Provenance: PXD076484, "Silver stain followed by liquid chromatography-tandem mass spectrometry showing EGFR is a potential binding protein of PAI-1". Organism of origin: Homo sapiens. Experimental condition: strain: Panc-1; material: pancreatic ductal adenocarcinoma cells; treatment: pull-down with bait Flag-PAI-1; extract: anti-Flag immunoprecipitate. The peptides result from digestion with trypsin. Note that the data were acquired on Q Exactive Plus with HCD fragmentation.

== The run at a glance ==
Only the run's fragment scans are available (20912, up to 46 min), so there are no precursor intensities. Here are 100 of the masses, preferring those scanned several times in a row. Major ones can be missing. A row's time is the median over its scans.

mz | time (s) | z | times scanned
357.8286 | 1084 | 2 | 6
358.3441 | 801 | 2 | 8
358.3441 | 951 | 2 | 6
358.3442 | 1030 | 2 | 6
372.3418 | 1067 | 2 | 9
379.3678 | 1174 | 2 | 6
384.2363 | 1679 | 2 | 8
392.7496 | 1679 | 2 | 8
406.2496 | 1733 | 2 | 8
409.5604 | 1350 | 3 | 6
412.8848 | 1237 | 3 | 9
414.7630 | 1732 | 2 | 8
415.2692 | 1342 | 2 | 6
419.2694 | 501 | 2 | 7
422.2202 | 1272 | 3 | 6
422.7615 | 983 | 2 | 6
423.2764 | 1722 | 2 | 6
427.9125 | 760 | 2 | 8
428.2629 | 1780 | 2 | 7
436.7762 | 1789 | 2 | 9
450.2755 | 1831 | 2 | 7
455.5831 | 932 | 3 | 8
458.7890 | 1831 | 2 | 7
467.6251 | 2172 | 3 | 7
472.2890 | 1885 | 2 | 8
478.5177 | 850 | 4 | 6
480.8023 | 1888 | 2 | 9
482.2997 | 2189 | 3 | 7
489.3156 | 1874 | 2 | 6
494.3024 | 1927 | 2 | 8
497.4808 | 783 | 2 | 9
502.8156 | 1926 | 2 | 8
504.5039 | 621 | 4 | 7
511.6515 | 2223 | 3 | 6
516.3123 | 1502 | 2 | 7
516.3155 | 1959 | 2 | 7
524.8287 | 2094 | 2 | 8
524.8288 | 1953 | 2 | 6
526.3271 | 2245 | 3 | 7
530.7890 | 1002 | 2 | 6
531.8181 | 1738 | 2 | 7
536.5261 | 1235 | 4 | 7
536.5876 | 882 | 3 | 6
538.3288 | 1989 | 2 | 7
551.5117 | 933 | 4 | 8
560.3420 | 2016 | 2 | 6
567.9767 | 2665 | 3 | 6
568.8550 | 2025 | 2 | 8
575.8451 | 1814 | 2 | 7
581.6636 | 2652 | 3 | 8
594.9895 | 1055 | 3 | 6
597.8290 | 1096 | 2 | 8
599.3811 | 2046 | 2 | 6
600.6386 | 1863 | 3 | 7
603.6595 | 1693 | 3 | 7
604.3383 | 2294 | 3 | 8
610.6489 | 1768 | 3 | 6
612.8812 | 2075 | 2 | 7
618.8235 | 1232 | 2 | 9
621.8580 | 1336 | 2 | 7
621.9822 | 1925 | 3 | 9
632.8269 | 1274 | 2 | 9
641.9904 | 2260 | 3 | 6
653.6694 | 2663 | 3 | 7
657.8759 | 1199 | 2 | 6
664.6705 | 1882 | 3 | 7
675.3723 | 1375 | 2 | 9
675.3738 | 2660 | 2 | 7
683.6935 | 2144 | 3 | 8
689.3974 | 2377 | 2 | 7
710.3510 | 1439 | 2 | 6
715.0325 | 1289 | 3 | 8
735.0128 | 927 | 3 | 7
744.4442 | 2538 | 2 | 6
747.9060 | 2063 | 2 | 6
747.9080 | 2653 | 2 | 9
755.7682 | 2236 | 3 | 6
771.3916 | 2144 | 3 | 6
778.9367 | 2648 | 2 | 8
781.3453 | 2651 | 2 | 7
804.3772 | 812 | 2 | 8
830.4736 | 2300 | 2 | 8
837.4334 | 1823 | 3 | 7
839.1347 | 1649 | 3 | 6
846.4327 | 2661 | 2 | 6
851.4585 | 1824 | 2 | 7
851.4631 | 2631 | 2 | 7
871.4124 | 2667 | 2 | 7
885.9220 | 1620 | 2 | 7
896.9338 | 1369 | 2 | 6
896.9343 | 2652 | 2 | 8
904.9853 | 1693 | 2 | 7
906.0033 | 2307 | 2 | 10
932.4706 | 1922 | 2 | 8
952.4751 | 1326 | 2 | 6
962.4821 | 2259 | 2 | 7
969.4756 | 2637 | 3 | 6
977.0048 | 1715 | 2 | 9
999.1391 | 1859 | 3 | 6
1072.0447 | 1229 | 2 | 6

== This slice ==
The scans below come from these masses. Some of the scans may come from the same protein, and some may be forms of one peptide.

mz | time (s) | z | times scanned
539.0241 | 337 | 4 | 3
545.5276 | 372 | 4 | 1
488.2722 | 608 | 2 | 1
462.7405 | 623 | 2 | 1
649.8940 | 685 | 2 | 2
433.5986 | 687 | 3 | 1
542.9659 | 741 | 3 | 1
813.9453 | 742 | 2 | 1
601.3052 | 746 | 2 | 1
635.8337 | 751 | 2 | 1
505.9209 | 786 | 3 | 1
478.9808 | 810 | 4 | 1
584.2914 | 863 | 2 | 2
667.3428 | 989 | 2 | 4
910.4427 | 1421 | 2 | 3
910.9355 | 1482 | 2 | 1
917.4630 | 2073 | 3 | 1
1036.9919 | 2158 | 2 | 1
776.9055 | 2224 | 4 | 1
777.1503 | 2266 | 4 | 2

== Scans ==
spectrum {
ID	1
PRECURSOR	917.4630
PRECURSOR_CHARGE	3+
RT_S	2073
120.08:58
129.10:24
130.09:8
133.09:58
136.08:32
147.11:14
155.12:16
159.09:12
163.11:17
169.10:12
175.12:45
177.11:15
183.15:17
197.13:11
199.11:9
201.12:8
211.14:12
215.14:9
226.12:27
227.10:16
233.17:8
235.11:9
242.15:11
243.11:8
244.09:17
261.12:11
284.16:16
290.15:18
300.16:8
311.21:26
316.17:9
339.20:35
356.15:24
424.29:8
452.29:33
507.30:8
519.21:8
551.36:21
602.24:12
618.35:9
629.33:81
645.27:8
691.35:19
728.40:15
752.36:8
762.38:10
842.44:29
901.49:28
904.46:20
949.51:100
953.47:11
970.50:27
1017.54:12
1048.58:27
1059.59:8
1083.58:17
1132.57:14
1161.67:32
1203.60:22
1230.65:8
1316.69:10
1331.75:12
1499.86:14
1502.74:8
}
Candidates, best first:
  [+26.0157]-EKPYFPIPEEYTFIQNVPLEDR	80%
From: Heterogeneous nuclear ribonucleoprotein U (HNRNPU, Q00839), if the peptide is right
Fragment annotation: 175.12 is y1, 290.15 is y2, 629.33 is y5, 728.40 is y6, 842.44 is y7, 970.50 is y8, 1083.58 is y9, 1230.65 is y10, 284.16 is b2, 691.35 is b5, 901.49 is b7, 953.47 is y8-NH3, 1502.74 is b12-H2O, 752.36 is b12-NH3(2+), 356.15 is int(PEE), 519.21 is int(PEEY), 120.08 is imm F, 136.08 is imm Y

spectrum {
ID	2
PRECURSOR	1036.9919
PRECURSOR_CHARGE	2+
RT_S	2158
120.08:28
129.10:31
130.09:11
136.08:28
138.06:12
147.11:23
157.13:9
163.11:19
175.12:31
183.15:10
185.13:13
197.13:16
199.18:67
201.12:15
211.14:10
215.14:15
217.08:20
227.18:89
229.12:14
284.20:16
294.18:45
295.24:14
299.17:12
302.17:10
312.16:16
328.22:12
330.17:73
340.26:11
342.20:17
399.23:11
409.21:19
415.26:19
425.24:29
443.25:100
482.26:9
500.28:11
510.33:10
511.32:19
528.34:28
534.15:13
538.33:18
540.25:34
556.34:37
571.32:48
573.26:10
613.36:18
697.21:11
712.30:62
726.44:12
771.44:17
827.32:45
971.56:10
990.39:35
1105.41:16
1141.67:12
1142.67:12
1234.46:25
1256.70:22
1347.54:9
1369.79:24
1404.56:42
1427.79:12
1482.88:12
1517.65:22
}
Candidates, best first:
  LLTDILGIEDYN[+0.9840]GDMDFK	99%
From: Polyribonucleotide nucleotidyltransferase 1, mitochondrial (PNPT1, Q8TCS8)
Fragment annotation: 147.11 is y1, 294.18 is y2, 409.21 is y3, 540.25 is y4, 712.30 is y6, 827.32 is y7, 990.39 is y8, 1105.41 is y9, 1234.46 is y10, 1347.54 is y11, 1404.56 is y12, 1517.65 is y13, 227.18 is b2, 328.22 is b3, 443.25 is b4, 556.34 is b5, 726.44 is b7, 129.10 is y1-H2O, 130.09 is y1-NH3, 425.24 is b4-H2O, 538.33 is b5-H2O, 199.18 is a2, 415.26 is a4, 528.34 is a5, 197.13 is int(LT-H2O), 201.12 is int(DI-CO), 215.14 is int(LT), 217.08 is int(TD), 229.12 is int(DI), 284.20 is int(ILG), 312.16 is int(LTD-H2O), 330.17 is int(LTD), 342.20 is int(DIL), 399.23 is int(DILG), 120.08 is imm F, 136.08 is imm Y

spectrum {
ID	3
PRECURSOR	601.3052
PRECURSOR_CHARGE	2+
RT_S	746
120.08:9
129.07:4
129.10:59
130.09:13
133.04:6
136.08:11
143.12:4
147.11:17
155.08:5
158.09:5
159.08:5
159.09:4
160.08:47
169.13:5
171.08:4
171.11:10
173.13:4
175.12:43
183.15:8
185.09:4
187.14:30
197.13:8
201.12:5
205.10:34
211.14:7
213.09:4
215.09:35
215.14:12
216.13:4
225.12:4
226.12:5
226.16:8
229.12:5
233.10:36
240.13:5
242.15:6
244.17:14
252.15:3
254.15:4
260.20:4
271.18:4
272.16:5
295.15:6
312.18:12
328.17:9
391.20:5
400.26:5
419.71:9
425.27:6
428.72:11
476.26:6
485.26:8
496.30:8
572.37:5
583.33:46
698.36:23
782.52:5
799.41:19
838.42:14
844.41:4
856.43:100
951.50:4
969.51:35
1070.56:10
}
Candidates, best first:
  MTIGTDSALHR	99%
From: ATP-dependent 6-phosphofructokinase, platelet type (PFKP, Q01813) (or a close relative)
Fragment annotation: 175.12 is y1, 312.18 is y2, 425.27 is y3, 496.30 is y4, 583.33 is y5, 698.36 is y6, 799.41 is y7, 856.43 is y8, 428.72 is y8(2+), 969.51 is y9, 485.26 is y9(2+), 1070.56 is y10, 233.10 is b2, 158.09 is y1-NH3, 295.15 is y2-NH3, 391.20 is y7-H2O(2+), 838.42 is y8-H2O, 419.71 is y8-H2O(2+), 951.50 is y9-H2O, 476.26 is y9-H2O(2+), 215.09 is b2-H2O, 328.17 is b3-H2O, 205.10 is a2, 143.12 is int(IG-CO), 159.08 is int(GT), 171.11 is int(IG), 187.14 is int(TI-CO), 197.13 is int(TI-H2O), 215.14 is int(TI), 254.15 is int(TIG-H2O), 272.16 is int(TIG)

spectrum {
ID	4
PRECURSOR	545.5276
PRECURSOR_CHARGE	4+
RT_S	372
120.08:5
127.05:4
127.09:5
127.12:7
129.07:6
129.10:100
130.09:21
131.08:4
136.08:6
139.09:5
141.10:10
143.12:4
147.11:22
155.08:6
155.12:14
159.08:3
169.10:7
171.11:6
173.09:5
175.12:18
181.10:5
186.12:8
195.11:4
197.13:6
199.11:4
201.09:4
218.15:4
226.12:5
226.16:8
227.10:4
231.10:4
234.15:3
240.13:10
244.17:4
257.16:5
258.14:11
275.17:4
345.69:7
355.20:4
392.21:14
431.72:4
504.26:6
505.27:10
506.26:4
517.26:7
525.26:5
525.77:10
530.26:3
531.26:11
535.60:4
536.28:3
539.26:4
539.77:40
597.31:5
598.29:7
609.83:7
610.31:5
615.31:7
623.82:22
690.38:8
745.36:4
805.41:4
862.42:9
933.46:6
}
Candidates, best first:
  [+26.0157]-KAEGGGGGGRPGAPAAGDGKTEQK	90%
From: Heterogeneous nuclear ribonucleoprotein U (HNRNPU, Q00839)
Fragment annotation: 147.11 is y1, 275.17 is y2, 505.27 is y4, 690.38 is y6, 345.69 is y6(2+), 805.41 is y7, 862.42 is y8, 431.72 is y8(2+), 933.46 is y9, 615.31 is y13(2+), 155.12 is b1, 226.16 is b2, 355.20 is b3, 504.26 is b12(2+), 539.77 is b13(2+), 623.82 is b15(2+), 745.36 is b18(2+), 129.10 is y1-H2O, 130.09 is y1-NH3, 257.16 is y2-H2O, 258.14 is y2-NH3, 169.10 is b3-H2O(2+), 226.12 is b5-H2O(2+), 531.26 is b13-NH3(2+), 127.12 is a1, 127.09 is int(PG-CO), 129.07 is int(GA), 155.08 is int(PG), 173.09 is int(AE-CO), 186.12 is int(GK), 201.09 is int(AE), 231.10 is int(TE), 240.13 is int(APA)

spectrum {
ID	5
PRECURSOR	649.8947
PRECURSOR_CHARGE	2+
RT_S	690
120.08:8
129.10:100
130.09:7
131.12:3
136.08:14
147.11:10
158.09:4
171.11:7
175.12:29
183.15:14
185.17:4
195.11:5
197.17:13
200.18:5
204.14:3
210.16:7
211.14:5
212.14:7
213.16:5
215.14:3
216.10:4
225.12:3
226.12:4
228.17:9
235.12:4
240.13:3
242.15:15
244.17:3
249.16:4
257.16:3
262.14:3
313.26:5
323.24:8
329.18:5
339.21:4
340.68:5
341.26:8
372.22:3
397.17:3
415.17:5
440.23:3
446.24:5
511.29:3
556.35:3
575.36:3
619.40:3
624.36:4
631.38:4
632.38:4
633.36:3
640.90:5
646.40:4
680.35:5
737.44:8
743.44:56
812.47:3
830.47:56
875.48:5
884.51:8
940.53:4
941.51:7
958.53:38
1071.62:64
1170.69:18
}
Candidates, best first:
  KVLQSPATTVVR	99%
From: Polyribonucleotide nucleotidyltransferase 1, mitochondrial (PNPT1, Q8TCS8)
Fragment annotation: 175.12 is y1, 575.36 is y5, 646.40 is y6, 743.44 is y7, 372.22 is y7(2+), 830.47 is y8, 958.53 is y9, 1071.62 is y10, 1170.69 is y11, 228.17 is b2, 341.26 is b3, 556.35 is b5, 158.09 is y1-NH3, 257.16 is y2-NH3, 812.47 is y8-H2O, 940.53 is y9-H2O, 941.51 is y9-NH3, 210.16 is b2-H2O, 211.14 is b2-NH3, 323.24 is b3-H2O, 200.18 is a2, 313.26 is a3, 640.90 is p-H2O(2+), 185.17 is int(VL-CO), 213.16 is int(VL), 216.10 is int(QS), 242.15 is int(LQ), 329.18 is int(LQS)

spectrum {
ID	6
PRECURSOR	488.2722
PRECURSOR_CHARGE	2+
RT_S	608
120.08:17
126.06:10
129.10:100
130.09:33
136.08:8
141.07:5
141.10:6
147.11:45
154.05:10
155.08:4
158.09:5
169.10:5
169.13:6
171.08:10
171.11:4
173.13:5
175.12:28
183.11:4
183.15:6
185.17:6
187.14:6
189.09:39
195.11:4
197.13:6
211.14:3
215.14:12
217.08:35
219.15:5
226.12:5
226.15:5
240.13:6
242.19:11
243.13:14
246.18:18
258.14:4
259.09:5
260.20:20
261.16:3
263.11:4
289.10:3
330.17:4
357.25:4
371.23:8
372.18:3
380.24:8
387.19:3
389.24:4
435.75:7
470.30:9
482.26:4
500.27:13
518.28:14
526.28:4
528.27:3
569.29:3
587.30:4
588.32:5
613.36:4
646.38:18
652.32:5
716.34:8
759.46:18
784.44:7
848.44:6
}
Candidates, best first:
  SELKEELK	99%
From: Heterogeneous nuclear ribonucleoprotein U (HNRNPU, Q00839) (or a close relative)
Fragment annotation: 147.11 is y1, 260.20 is y2, 389.24 is y3, 518.28 is y4, 646.38 is y5, 759.46 is y6, 380.24 is y6(2+), 217.08 is b2, 330.17 is b3, 587.30 is b5, 716.34 is b6, 129.10 is y1-H2O, 130.09 is y1-NH3, 242.19 is y2-H2O, 371.23 is y3-H2O, 500.27 is y4-H2O, 435.75 is y7-H2O(2+), 569.29 is b5-H2O, 189.09 is a2, 215.14 is int(EL-CO), 240.13 is int(KE-H2O), 243.13 is int(EL), 258.14 is int(KE), 259.09 is int(EE), 372.18 is int(EEL), 387.19 is int(KEE)

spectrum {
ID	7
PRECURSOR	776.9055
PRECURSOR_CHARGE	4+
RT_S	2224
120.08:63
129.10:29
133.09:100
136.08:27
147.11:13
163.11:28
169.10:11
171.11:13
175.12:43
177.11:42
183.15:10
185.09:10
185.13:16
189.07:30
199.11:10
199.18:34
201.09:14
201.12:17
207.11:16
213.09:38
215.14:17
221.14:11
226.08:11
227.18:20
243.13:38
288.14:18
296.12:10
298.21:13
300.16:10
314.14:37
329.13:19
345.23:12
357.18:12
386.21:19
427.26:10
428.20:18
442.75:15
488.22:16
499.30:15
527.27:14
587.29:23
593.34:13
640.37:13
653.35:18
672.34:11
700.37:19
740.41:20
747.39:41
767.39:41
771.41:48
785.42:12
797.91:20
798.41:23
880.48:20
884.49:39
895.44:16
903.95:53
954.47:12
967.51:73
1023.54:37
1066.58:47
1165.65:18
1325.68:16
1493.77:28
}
Candidates, best first:
  MGVEAVIALLEATPDTPAC[+57.0215]VVSLNGNHAVR	99%
From: ATP-dependent 6-phosphofructokinase, platelet type (PFKP, Q01813)
Fragment annotation: 175.12 is y1, 345.23 is y3, 653.35 is y6, 767.39 is y7, 880.48 is y8, 967.51 is y9, 1066.58 is y10, 1165.65 is y11, 1325.68 is y12, 1493.77 is y14, 747.39 is y14(2+), 797.91 is y15(2+), 903.95 is y17(2+), 954.47 is y18(2+), 189.07 is b2, 288.14 is b3, 488.22 is b5, 587.29 is b6, 700.37 is b7, 771.41 is b8, 884.49 is b9, 895.44 is y17-NH3(2+), 169.10 is int(PA), 171.11 is int(AV), 185.09 is int(PD-CO), 185.13 is int(IA), 199.11 is int(TP), 199.18 is int(LL-CO), 201.09 is int(EA), 201.12 is int(SL), 213.09 is int(PD), 215.14 is int(LE-CO), 227.18 is int(LL), 243.13 is int(LE), 296.12 is int(TPD-H2O), 298.21 is int(IAL), 300.16 is int(VEA), 314.14 is int(TPD), 329.13 is int(PAC[+57.0215]), 357.18 is int(GVEA), 427.26 is int(ALLE), 428.20 is int(PAC[+57.0215]V), 527.27 is int(PAC[+57.0215]VV), 798.41 is y15(2+) M+1

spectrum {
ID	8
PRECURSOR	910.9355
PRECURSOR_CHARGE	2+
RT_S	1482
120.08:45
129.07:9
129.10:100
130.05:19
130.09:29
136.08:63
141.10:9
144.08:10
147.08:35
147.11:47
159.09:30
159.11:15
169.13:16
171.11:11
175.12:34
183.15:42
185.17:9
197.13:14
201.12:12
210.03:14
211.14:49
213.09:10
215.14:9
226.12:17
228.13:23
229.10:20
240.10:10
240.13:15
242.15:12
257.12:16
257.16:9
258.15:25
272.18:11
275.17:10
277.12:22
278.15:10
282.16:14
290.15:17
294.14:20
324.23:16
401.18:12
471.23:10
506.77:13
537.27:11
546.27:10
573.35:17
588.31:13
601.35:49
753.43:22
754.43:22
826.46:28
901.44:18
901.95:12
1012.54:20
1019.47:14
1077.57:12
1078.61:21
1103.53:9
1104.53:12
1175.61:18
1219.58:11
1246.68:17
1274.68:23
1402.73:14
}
Candidates, best first:
  LPLMEC[+57.0215]VQ[+0.9840]MTQDVQK	25%
  LPLMEC[+57.0215]VQMTQ[+0.9840]DVQK	10%
The fragments leave the site open.
From: ATP-dependent 6-phosphofructokinase, platelet type (PFKP, Q01813), if the peptide is right
Fragment annotation under the best match: 147.11 is y1, 275.17 is y2, 211.14 is b2, 324.23 is b3, 129.10 is y1-H2O, 130.09 is y1-NH3, 257.16 is y2-H2O, 258.15 is y2-NH3, 183.15 is a2

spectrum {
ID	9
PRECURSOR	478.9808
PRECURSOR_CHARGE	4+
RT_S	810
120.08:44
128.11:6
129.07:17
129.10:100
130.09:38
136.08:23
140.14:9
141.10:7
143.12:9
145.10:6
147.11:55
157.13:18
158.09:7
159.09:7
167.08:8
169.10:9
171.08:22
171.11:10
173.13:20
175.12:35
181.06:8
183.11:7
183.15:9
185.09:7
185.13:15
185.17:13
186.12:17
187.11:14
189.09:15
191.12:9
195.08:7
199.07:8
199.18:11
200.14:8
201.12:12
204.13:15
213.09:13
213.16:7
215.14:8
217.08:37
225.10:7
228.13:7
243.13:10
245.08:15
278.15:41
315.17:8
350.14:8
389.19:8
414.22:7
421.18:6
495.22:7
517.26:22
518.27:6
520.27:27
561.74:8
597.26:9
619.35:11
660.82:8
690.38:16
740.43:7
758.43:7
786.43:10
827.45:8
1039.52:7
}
Candidates, best first:
  TDEEGKDVPDHAVLEMK	90%
From: Heterogeneous nuclear ribonucleoprotein U-like protein 1 (HNRNPUL1, Q9BUJ2)
Fragment annotation: 147.11 is y1, 278.15 is y2, 619.35 is y5, 690.38 is y6, 827.45 is y7, 414.22 is y7(2+), 1039.52 is y9, 520.27 is y9(2+), 217.08 is b2, 129.10 is y1-H2O, 130.09 is y1-NH3, 389.19 is y3-H2O, 199.07 is b2-H2O, 189.09 is a2, 315.17 is int(EGK), 350.14 is int(PDH), 421.18 is int(PDHA)

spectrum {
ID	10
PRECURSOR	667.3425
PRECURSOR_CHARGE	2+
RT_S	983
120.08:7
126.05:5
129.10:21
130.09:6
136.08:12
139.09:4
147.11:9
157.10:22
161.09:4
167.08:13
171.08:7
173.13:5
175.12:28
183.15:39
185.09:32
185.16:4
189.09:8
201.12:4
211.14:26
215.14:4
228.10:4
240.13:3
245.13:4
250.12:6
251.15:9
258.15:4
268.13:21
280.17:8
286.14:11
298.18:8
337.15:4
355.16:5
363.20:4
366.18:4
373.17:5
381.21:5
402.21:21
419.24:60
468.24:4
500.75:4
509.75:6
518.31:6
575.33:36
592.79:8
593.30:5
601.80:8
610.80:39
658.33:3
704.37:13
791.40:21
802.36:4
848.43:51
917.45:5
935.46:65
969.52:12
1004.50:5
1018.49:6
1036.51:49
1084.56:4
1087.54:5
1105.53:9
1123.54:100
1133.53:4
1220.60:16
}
Candidates, best first:
  LPSTSGSEGVPFR	99%
From: Ephrin type-A receptor 2 (EPHA2, P29317)
Fragment annotation: 175.12 is y1, 419.24 is y3, 518.31 is y4, 575.33 is y5, 704.37 is y6, 791.40 is y7, 848.43 is y8, 935.46 is y9, 1036.51 is y10, 1123.54 is y11, 1220.60 is y12, 610.80 is y12(2+), 211.14 is b2, 298.18 is b3, 402.21 is y3-NH3, 917.45 is y9-H2O, 1018.49 is y10-H2O, 509.75 is y10-H2O(2+), 1105.53 is y11-H2O, 601.80 is y12-H2O(2+), 280.17 is b3-H2O, 381.21 is b4-H2O, 468.24 is b5-H2O, 183.15 is a2, 129.10 is int(GV-CO), 157.10 is int(GV), 161.09 is int(ST-CO), 167.08 is int(PS-H2O), 171.08 is int(ST-H2O), 185.09 is int(PS), 189.09 is int(ST), 245.13 is int(PF), 268.13 is int(PST-H2O), 286.14 is int(PST), 373.17 is int(PSTS), 120.08 is imm F

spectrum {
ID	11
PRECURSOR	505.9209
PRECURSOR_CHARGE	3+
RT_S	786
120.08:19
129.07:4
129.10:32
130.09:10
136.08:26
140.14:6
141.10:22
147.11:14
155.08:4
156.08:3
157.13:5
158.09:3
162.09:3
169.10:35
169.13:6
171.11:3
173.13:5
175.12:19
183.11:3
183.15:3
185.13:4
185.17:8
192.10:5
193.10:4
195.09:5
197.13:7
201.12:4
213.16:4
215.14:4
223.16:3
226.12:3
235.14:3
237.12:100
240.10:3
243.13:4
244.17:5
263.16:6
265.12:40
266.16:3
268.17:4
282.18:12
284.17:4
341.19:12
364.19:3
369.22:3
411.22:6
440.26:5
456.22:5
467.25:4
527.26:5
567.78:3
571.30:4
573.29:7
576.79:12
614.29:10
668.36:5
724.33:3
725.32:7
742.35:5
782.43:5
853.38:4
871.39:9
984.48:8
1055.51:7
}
Candidates, best first:
  TYVPALEQSADGHK	99%
From: RNA-binding protein 10 (RBM10, P98175)
Fragment annotation: 147.11 is y1, 284.17 is y2, 341.19 is y3, 456.22 is y4, 527.26 is y5, 614.29 is y6, 742.35 is y7, 871.39 is y8, 984.48 is y9, 1055.51 is y10, 576.79 is y11(2+), 265.12 is b2, 364.19 is b3, 129.10 is y1-H2O, 130.09 is y1-NH3, 266.16 is y2-H2O, 724.33 is y7-H2O, 725.32 is y7-NH3, 853.38 is y8-H2O, 567.78 is y11-H2O(2+), 237.12 is a2, 141.10 is int(PA-CO), 157.13 is int(AL-CO), 169.10 is int(PA), 169.13 is int(VP-CO), 185.13 is int(AL), 197.13 is int(VP), 215.14 is int(LE-CO), 243.13 is int(LE), 268.17 is int(VPA), 282.18 is int(PAL), 411.22 is int(PALE), 136.08 is imm Y
Further peaks fit a co-eluting peptide: IVAERPGTNSTGPAPMAPPR/4 at m/z 505.52, with 175.12 is y1, 213.16 is b2, 369.22 is y3, 440.26 is y4, 571.30 is y5, 668.36 is y6

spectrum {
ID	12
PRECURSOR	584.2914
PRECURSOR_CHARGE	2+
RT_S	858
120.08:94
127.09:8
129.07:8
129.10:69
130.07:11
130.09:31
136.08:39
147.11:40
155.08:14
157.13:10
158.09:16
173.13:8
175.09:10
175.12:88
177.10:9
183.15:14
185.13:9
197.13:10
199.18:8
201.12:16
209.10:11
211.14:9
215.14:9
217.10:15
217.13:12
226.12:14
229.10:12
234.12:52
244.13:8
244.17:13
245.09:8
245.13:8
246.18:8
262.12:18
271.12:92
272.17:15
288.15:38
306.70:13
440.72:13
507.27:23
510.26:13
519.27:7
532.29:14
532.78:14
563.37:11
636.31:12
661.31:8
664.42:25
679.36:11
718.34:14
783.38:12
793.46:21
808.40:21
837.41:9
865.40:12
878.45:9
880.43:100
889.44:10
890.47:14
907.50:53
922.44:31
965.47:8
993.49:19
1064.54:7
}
Candidates, best first:
  MRPFEGFQR	99%
From: Heterogeneous nuclear ribonucleoprotein U-like protein 1 (HNRNPUL1, Q9BUJ2)
Fragment annotation: 175.12 is y1, 507.27 is y4, 636.31 is y5, 783.38 is y6, 880.43 is y7, 440.72 is y7(2+), 288.15 is b2, 661.31 is b5, 718.34 is b6, 865.40 is b7, 158.09 is y1-NH3, 510.26 is y8-NH3(2+), 271.12 is b2-NH3, 837.41 is a7, 120.08 is imm F
Further peaks fit a co-eluting peptide: NFNETFLKR/2 at m/z 584.81, with 262.12 is b2, 563.37 is y4, 664.42 is y5, 793.46 is y6, 907.50 is y7

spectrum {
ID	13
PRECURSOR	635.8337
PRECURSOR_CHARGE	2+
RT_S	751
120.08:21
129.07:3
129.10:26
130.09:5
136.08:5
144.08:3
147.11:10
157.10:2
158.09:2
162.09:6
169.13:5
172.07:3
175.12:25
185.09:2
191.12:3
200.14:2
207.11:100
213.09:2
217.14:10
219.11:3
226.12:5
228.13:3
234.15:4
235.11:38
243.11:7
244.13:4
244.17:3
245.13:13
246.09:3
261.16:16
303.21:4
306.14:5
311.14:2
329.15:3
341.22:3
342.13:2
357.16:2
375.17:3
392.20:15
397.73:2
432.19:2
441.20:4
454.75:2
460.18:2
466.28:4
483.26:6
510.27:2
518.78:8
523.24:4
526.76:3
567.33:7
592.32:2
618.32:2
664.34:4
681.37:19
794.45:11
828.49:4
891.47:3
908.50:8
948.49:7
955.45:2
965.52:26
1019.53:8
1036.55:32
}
Candidates, best first:
  SFAGNLNTYKR	99%
From: ATP-dependent 6-phosphofructokinase, platelet type (PFKP, Q01813)
Fragment annotation: 175.12 is y1, 303.21 is y2, 466.28 is y3, 567.33 is y4, 681.37 is y5, 794.45 is y6, 397.73 is y6(2+), 908.50 is y7, 454.75 is y7(2+), 965.52 is y8, 483.26 is y8(2+), 1036.55 is y9, 518.78 is y9(2+), 592.32 is y10(2+), 235.11 is b2, 306.14 is b3, 158.09 is y1-NH3, 664.34 is y5-NH3, 891.47 is y7-NH3, 948.49 is y8-NH3, 1019.53 is y9-NH3, 510.27 is y9-NH3(2+), 460.18 is b5-NH3, 207.11 is a2, 129.07 is int(AG), 172.07 is int(GN), 191.12 is int(FA-CO), 200.14 is int(NL-CO), 219.11 is int(FA), 228.13 is int(NL), 243.11 is int(AGN), 120.08 is imm F, 136.08 is imm Y

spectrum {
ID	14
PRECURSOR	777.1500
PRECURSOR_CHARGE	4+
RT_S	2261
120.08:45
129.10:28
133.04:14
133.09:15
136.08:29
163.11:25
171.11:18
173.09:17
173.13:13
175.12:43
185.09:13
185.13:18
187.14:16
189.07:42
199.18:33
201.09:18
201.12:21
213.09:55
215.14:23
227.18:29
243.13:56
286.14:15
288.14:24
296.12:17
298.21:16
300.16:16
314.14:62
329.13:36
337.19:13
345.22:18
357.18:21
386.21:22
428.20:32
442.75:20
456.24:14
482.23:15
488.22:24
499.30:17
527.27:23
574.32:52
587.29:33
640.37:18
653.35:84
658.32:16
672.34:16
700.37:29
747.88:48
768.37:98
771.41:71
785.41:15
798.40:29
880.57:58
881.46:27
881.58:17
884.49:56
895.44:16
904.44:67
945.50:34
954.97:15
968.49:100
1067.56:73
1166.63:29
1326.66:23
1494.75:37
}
Compared with scan 7, the neutral mass is about 0.98 Da heavier. Recurring here: scan 7's b5, b6, b7, b8, b9, y1, y3 and y6. Moved by the same mass: scan 7's y7 to 768.37, y8 to 881.46, y9 to 968.49, y10 to 1067.56, y11 to 1166.63.
Candidates, best first:
  MGVEAVIALLEATPDTPAC[+57.0215]VVSLN[+0.9840]GNHAVR	99%
From: ATP-dependent 6-phosphofructokinase, platelet type (PFKP, Q01813)
Fragment annotation: 175.12 is y1, 345.22 is y3, 653.35 is y6, 768.37 is y7, 881.46 is y8, 968.49 is y9, 1067.56 is y10, 1166.63 is y11, 1326.66 is y12, 1494.75 is y14, 747.88 is y14(2+), 798.40 is y15(2+), 904.44 is y17(2+), 954.97 is y18(2+), 189.07 is b2, 288.14 is b3, 488.22 is b5, 587.29 is b6, 700.37 is b7, 771.41 is b8, 884.49 is b9, 895.44 is y17-H2O(2+), 171.11 is int(AV), 173.09 is int(AT), 173.13 is int(SL-CO), 185.09 is int(PD-CO), 185.13 is int(IA), 199.18 is int(LL-CO), 201.09 is int(EA), 201.12 is int(SL), 213.09 is int(PD), 215.14 is int(LE-CO), 227.18 is int(LL), 243.13 is int(LE), 286.14 is int(GVE), 296.12 is int(TPD-H2O), 298.21 is int(IAL), 300.16 is int(VEA), 314.14 is int(TPD), 329.13 is int(PAC[+57.0215]), 357.18 is int(GVEA), 428.20 is int(PAC[+57.0215]V), 482.23 is int(PDTPA), 527.27 is int(PAC[+57.0215]VV), 133.04 is imm C(cam)

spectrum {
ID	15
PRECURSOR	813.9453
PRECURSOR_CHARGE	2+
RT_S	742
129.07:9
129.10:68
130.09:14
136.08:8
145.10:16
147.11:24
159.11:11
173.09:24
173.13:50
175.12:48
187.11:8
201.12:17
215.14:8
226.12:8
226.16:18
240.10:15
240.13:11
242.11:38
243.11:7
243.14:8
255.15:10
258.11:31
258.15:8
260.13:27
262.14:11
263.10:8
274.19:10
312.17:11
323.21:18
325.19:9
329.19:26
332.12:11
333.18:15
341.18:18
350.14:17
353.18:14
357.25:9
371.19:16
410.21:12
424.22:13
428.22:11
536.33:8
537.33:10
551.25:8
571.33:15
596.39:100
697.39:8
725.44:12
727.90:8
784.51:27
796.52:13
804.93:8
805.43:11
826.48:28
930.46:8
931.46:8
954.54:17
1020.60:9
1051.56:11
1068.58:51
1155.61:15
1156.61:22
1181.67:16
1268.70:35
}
Candidates, best first:
  TASVSINQTEPPKVR	99%
From: Ephrin type-A receptor 2 (EPHA2, P29317)
Fragment annotation: 175.12 is y1, 274.19 is y2, 596.39 is y5, 725.44 is y6, 826.48 is y7, 954.54 is y8, 1068.58 is y9, 1181.67 is y10, 1268.70 is y11, 727.90 is y13(2+), 173.09 is b2, 260.13 is b3, 1051.56 is y9-NH3, 242.11 is b3-H2O, 341.18 is b4-H2O, 428.22 is b5-H2O, 145.10 is a2, 805.43 is p-NH3(2+), 159.11 is int(SV-CO), 173.13 is int(SI-CO), 187.11 is int(SV), 201.12 is int(SI), 226.16 is int(PK), 240.13 is int(ASV-H2O), 243.11 is int(NQ), 258.15 is int(ASV), 323.21 is int(PPK)

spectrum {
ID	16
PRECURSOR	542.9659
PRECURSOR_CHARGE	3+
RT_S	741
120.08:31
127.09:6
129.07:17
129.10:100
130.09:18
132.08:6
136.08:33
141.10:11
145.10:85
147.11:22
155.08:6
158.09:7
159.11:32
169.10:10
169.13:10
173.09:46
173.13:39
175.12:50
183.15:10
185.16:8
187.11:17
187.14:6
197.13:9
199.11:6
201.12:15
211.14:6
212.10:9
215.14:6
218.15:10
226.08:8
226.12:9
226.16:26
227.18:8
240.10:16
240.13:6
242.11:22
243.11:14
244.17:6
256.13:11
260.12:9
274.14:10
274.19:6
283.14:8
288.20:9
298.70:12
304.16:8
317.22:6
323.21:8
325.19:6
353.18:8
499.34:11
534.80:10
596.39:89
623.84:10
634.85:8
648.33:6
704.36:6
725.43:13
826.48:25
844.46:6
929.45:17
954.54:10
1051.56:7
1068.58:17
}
Same neutral mass as scan 15, at another charge and at about the same time. Recurring here: scan 15's b3, y1, y2, y5, y6, y7, y8 and y9.
Candidates, best first:
  TASVSINQTEPPKVR	99%
From: Ephrin type-A receptor 2 (EPHA2, P29317)
Fragment annotation: 175.12 is y1, 274.19 is y2, 499.34 is y4, 596.39 is y5, 298.70 is y5(2+), 725.43 is y6, 826.48 is y7, 954.54 is y8, 1068.58 is y9, 534.80 is y9(2+), 634.85 is y11(2+), 173.09 is b2, 260.12 is b3, 158.09 is y1-NH3, 1051.56 is y9-NH3, 155.08 is b2-H2O, 242.11 is b3-H2O, 145.10 is a2, 159.11 is int(SV-CO), 169.10 is int(SV-H2O), 173.13 is int(SI-CO), 187.11 is int(SV), 201.12 is int(SI), 226.16 is int(PK), 243.11 is int(NQ), 256.13 is int(SVS-H2O), 274.14 is int(SVS), 323.21 is int(PPK)

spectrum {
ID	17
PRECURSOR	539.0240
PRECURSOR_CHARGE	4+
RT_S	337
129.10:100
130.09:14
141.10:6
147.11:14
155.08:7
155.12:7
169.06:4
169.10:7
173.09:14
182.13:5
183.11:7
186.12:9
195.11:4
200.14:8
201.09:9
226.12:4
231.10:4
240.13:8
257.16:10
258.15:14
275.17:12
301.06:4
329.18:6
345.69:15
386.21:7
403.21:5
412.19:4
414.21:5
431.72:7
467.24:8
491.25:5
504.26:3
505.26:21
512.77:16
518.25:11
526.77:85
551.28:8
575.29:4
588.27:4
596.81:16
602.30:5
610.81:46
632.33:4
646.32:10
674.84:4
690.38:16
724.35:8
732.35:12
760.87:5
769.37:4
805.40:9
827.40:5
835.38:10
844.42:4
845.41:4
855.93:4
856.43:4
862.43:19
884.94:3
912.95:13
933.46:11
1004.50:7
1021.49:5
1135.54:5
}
Relative to scan 4, the neutral mass is about 26.01 Da lighter. Recurring here: that scan's y2, y4, y6, y6(2+), y7, y8, y8(2+) and y9. Shifted by that mass, divided by the ion's charge: scan 4's b2 to 200.14, b3 to 329.18, b12(2+) to 491.25, b13(2+) to 526.77, b15(2+) to 610.81.
Candidates, best first:
  KAEGGGGGGRPGAPAAGDGKTEQK	99%
From: Heterogeneous nuclear ribonucleoprotein U (HNRNPU, Q00839)
Fragment annotation: 147.11 is y1, 275.17 is y2, 505.26 is y4, 690.38 is y6, 345.69 is y6(2+), 805.40 is y7, 403.21 is y7(2+), 862.43 is y8, 431.72 is y8(2+), 933.46 is y9, 467.24 is y9(2+), 1004.50 is y10, 551.28 is y11(2+), 855.93 is y19(2+), 912.95 is y21(2+), 200.14 is b2, 329.18 is b3, 386.21 is b4, 827.40 is b10, 414.21 is b10(2+), 491.25 is b12(2+), 526.77 is b13(2+), 575.29 is b14(2+), 610.81 is b15(2+), 646.32 is b16(2+), 674.84 is b17(2+), 732.35 is b18(2+), 760.87 is b19(2+), 129.10 is y1-H2O, 130.09 is y1-NH3, 257.16 is y2-H2O, 258.15 is y2-NH3, 844.42 is y8-H2O, 845.41 is y8-NH3, 182.13 is b2-H2O, 183.11 is b2-NH3, 518.25 is b13-NH3(2+), 602.30 is b15-NH3(2+), 141.10 is int(AP-CO), 155.08 is int(PG), 169.10 is int(AP), 173.09 is int(AE-CO), 186.12 is int(GK), 201.09 is int(AE), 226.12 is int(PGA), 231.10 is int(TE), 240.13 is int(APA), 412.19 is int(PAAGD), 856.43 is y19(2+) M+1

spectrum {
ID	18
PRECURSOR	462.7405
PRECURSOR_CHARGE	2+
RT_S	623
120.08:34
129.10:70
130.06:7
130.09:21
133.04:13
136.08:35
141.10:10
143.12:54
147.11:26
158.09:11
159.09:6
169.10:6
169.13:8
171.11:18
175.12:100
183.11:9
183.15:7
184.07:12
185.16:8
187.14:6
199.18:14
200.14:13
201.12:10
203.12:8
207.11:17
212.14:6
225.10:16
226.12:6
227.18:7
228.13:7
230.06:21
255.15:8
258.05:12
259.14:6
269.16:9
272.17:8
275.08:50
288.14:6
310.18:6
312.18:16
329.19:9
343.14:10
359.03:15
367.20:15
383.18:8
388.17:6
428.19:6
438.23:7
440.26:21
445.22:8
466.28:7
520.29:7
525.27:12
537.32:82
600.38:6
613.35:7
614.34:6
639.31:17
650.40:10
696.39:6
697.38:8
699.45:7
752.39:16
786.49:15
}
Candidates, best first:
  C[+57.0215]NIPPAPR	98%
From: Cullin-3 (CUL3, Q13618)
Fragment annotation: 175.12 is y1, 272.17 is y2, 440.26 is y4, 537.32 is y5, 269.16 is y5(2+), 650.40 is y6, 275.08 is b2, 388.17 is b3, 158.09 is y1-NH3, 255.15 is y2-NH3, 520.29 is y5-NH3, 258.05 is b2-NH3, 133.04 is a1

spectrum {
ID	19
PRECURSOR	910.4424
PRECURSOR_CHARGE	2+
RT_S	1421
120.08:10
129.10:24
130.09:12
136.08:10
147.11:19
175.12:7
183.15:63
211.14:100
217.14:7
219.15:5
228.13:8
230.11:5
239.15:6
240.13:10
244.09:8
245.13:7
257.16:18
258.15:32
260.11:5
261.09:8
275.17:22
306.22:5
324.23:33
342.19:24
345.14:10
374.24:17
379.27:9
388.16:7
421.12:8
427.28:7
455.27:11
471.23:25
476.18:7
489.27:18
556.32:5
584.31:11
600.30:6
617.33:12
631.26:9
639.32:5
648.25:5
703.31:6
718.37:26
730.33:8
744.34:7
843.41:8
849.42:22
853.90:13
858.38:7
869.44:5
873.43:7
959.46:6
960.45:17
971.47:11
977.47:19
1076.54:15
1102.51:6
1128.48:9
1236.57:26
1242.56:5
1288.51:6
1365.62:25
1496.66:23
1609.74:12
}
Candidates, best first:
  LPLMEC[+57.0215]VQMTQDVQK	99%
From: ATP-dependent 6-phosphofructokinase, platelet type (PFKP, Q01813)
Fragment annotation: 147.11 is y1, 275.17 is y2, 374.24 is y3, 489.27 is y4, 617.33 is y5, 718.37 is y6, 849.42 is y7, 977.47 is y8, 1076.54 is y9, 1236.57 is y10, 1365.62 is y11, 1496.66 is y12, 1609.74 is y13, 853.90 is y14(2+), 211.14 is b2, 324.23 is b3, 455.27 is b4, 584.31 is b5, 744.34 is b6, 843.41 is b7, 971.47 is b8, 1102.51 is b9, 129.10 is y1-H2O, 130.09 is y1-NH3, 257.16 is y2-H2O, 258.15 is y2-NH3, 600.30 is y5-NH3, 959.46 is y8-H2O, 960.45 is y8-NH3, 306.22 is b3-H2O, 183.15 is a2, 427.28 is a4, 556.32 is a5, 217.14 is int(LM-CO), 228.13 is int(VQ), 230.11 is int(TQ), 244.09 is int(QD), 245.13 is int(LM), 260.11 is int(C[+57.0215]V), 261.09 is int(ME), 342.19 is int(PLM), 345.14 is int(TQD), 388.16 is int(C[+57.0215]VQ), 421.12 is int(MEC[+57.0215]), 471.23 is int(PLME), 476.18 is int(MTQD), 631.26 is int(PLMEC[+57.0215]), 730.33 is int(PLMEC[+57.0215]V)

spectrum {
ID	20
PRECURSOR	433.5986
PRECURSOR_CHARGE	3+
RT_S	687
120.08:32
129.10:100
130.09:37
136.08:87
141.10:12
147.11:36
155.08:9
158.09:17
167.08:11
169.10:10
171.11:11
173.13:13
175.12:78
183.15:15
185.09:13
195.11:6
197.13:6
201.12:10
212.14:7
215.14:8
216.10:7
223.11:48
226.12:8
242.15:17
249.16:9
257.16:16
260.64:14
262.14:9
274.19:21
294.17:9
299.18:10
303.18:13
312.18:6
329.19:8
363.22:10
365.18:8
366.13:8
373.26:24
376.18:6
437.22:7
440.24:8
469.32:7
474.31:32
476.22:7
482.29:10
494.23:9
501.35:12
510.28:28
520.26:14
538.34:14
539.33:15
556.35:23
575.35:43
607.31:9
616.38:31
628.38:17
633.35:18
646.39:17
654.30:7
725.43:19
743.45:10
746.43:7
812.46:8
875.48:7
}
Same neutral mass as scan 5, at another charge and at about the same time. Recurring here: that scan's b5, y1, y5, y6 and y7.
Candidates, best first:
  KVLQSPATTVVR	99%
From: Polyribonucleotide nucleotidyltransferase 1, mitochondrial (PNPT1, Q8TCS8)
Fragment annotation: 175.12 is y1, 274.19 is y2, 373.26 is y3, 474.31 is y4, 575.35 is y5, 646.39 is y6, 743.45 is y7, 469.32 is b4, 556.35 is b5, 158.09 is y1-NH3, 257.16 is y2-NH3, 628.38 is y6-H2O, 725.43 is y7-H2O, 363.22 is y7-H2O(2+), 812.46 is y8-H2O, 538.34 is b5-H2O, 329.19 is int(LQS)
Further peaks fit a co-eluting peptide: HRPELIEYDK/3 at m/z 433.90, with 147.11 is y1, 262.14 is y2, 520.26 is b4, 633.35 is b5, 746.43 is b6, 875.48 is b7

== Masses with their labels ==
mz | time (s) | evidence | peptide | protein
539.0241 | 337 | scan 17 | KAEGGGGGGRPGAPAAGDGKTEQK | HNRNPU
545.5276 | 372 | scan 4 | [+26.0157]-KAEGGGGGGRPGAPAAGDGKTEQK | HNRNPU
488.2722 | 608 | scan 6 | SELKEELK | HNRNPU (or a close relative)
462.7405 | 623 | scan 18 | C[+57.0215]NIPPAPR | CUL3
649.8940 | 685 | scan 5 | KVLQSPATTVVR | PNPT1
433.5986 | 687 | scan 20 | KVLQSPATTVVR | PNPT1
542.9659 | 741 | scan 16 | TASVSINQTEPPKVR | EPHA2
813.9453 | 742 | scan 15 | TASVSINQTEPPKVR | EPHA2
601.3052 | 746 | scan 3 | MTIGTDSALHR | PFKP (or a close relative)
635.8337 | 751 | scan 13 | SFAGNLNTYKR | PFKP
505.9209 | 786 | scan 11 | TYVPALEQSADGHK | RBM10
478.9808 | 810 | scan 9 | TDEEGKDVPDHAVLEMK | HNRNPUL1
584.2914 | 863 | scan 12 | MRPFEGFQR | HNRNPUL1
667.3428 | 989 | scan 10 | LPSTSGSEGVPFR | EPHA2
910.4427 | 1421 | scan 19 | LPLMEC[+57.0215]VQMTQDVQK | PFKP
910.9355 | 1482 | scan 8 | LPLMEC[+57.0215]VQ[+0.9840]MTQDVQK (only a guess) | PFKP, if the peptide is right
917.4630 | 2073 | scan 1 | [+26.0157]-EKPYFPIPEEYTFIQNVPLEDR (uncertain) | HNRNPU, if the peptide is right
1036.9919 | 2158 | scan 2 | LLTDILGIEDYN[+0.9840]GDMDFK | PNPT1
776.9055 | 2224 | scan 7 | MGVEAVIALLEATPDTPAC[+57.0215]VVSLNGNHAVR | PFKP
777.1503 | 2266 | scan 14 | MGVEAVIALLEATPDTPAC[+57.0215]VVSLN[+0.9840]GNHAVR | PFKP

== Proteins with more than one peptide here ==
- Scans 2, 5 and 20: 2 peptides of Polyribonucleotide nucleotidyltransferase 1, mitochondrial (PNPT1, Q8TCS8). These scans cover residues 529-546 and 750-761 of its 783 residues.
- Scans 3, 7, 13, 14 and 19: 4 peptides of ATP-dependent 6-phosphofructokinase, platelet type (PFKP, Q01813). These scans cover residues 183-193, 325-369 and 386-396 of its 784 residues. 1 of the peptides could also come from a close relative. Scan 8 may belong here too.
- Scans 4, 6 and 17: 2 peptides of Heterogeneous nuclear ribonucleoprotein U (HNRNPU, Q00839). These scans cover residues 14-21 and 215-238 of its 825 residues. 1 of the peptides could also come from a close relative. Scan 1 may belong here too.
- Scans 9 and 12: 2 peptides of Heterogeneous nuclear ribonucleoprotein U-like protein 1 (HNRNPUL1, Q9BUJ2). These scans cover residues 518-526 and 546-562 of its 856 residues.
- Scans 10, 15 and 16: 2 peptides of Ephrin type-A receptor 2 (EPHA2, P29317). These scans cover residues 429-443 and 895-907 of its 976 residues.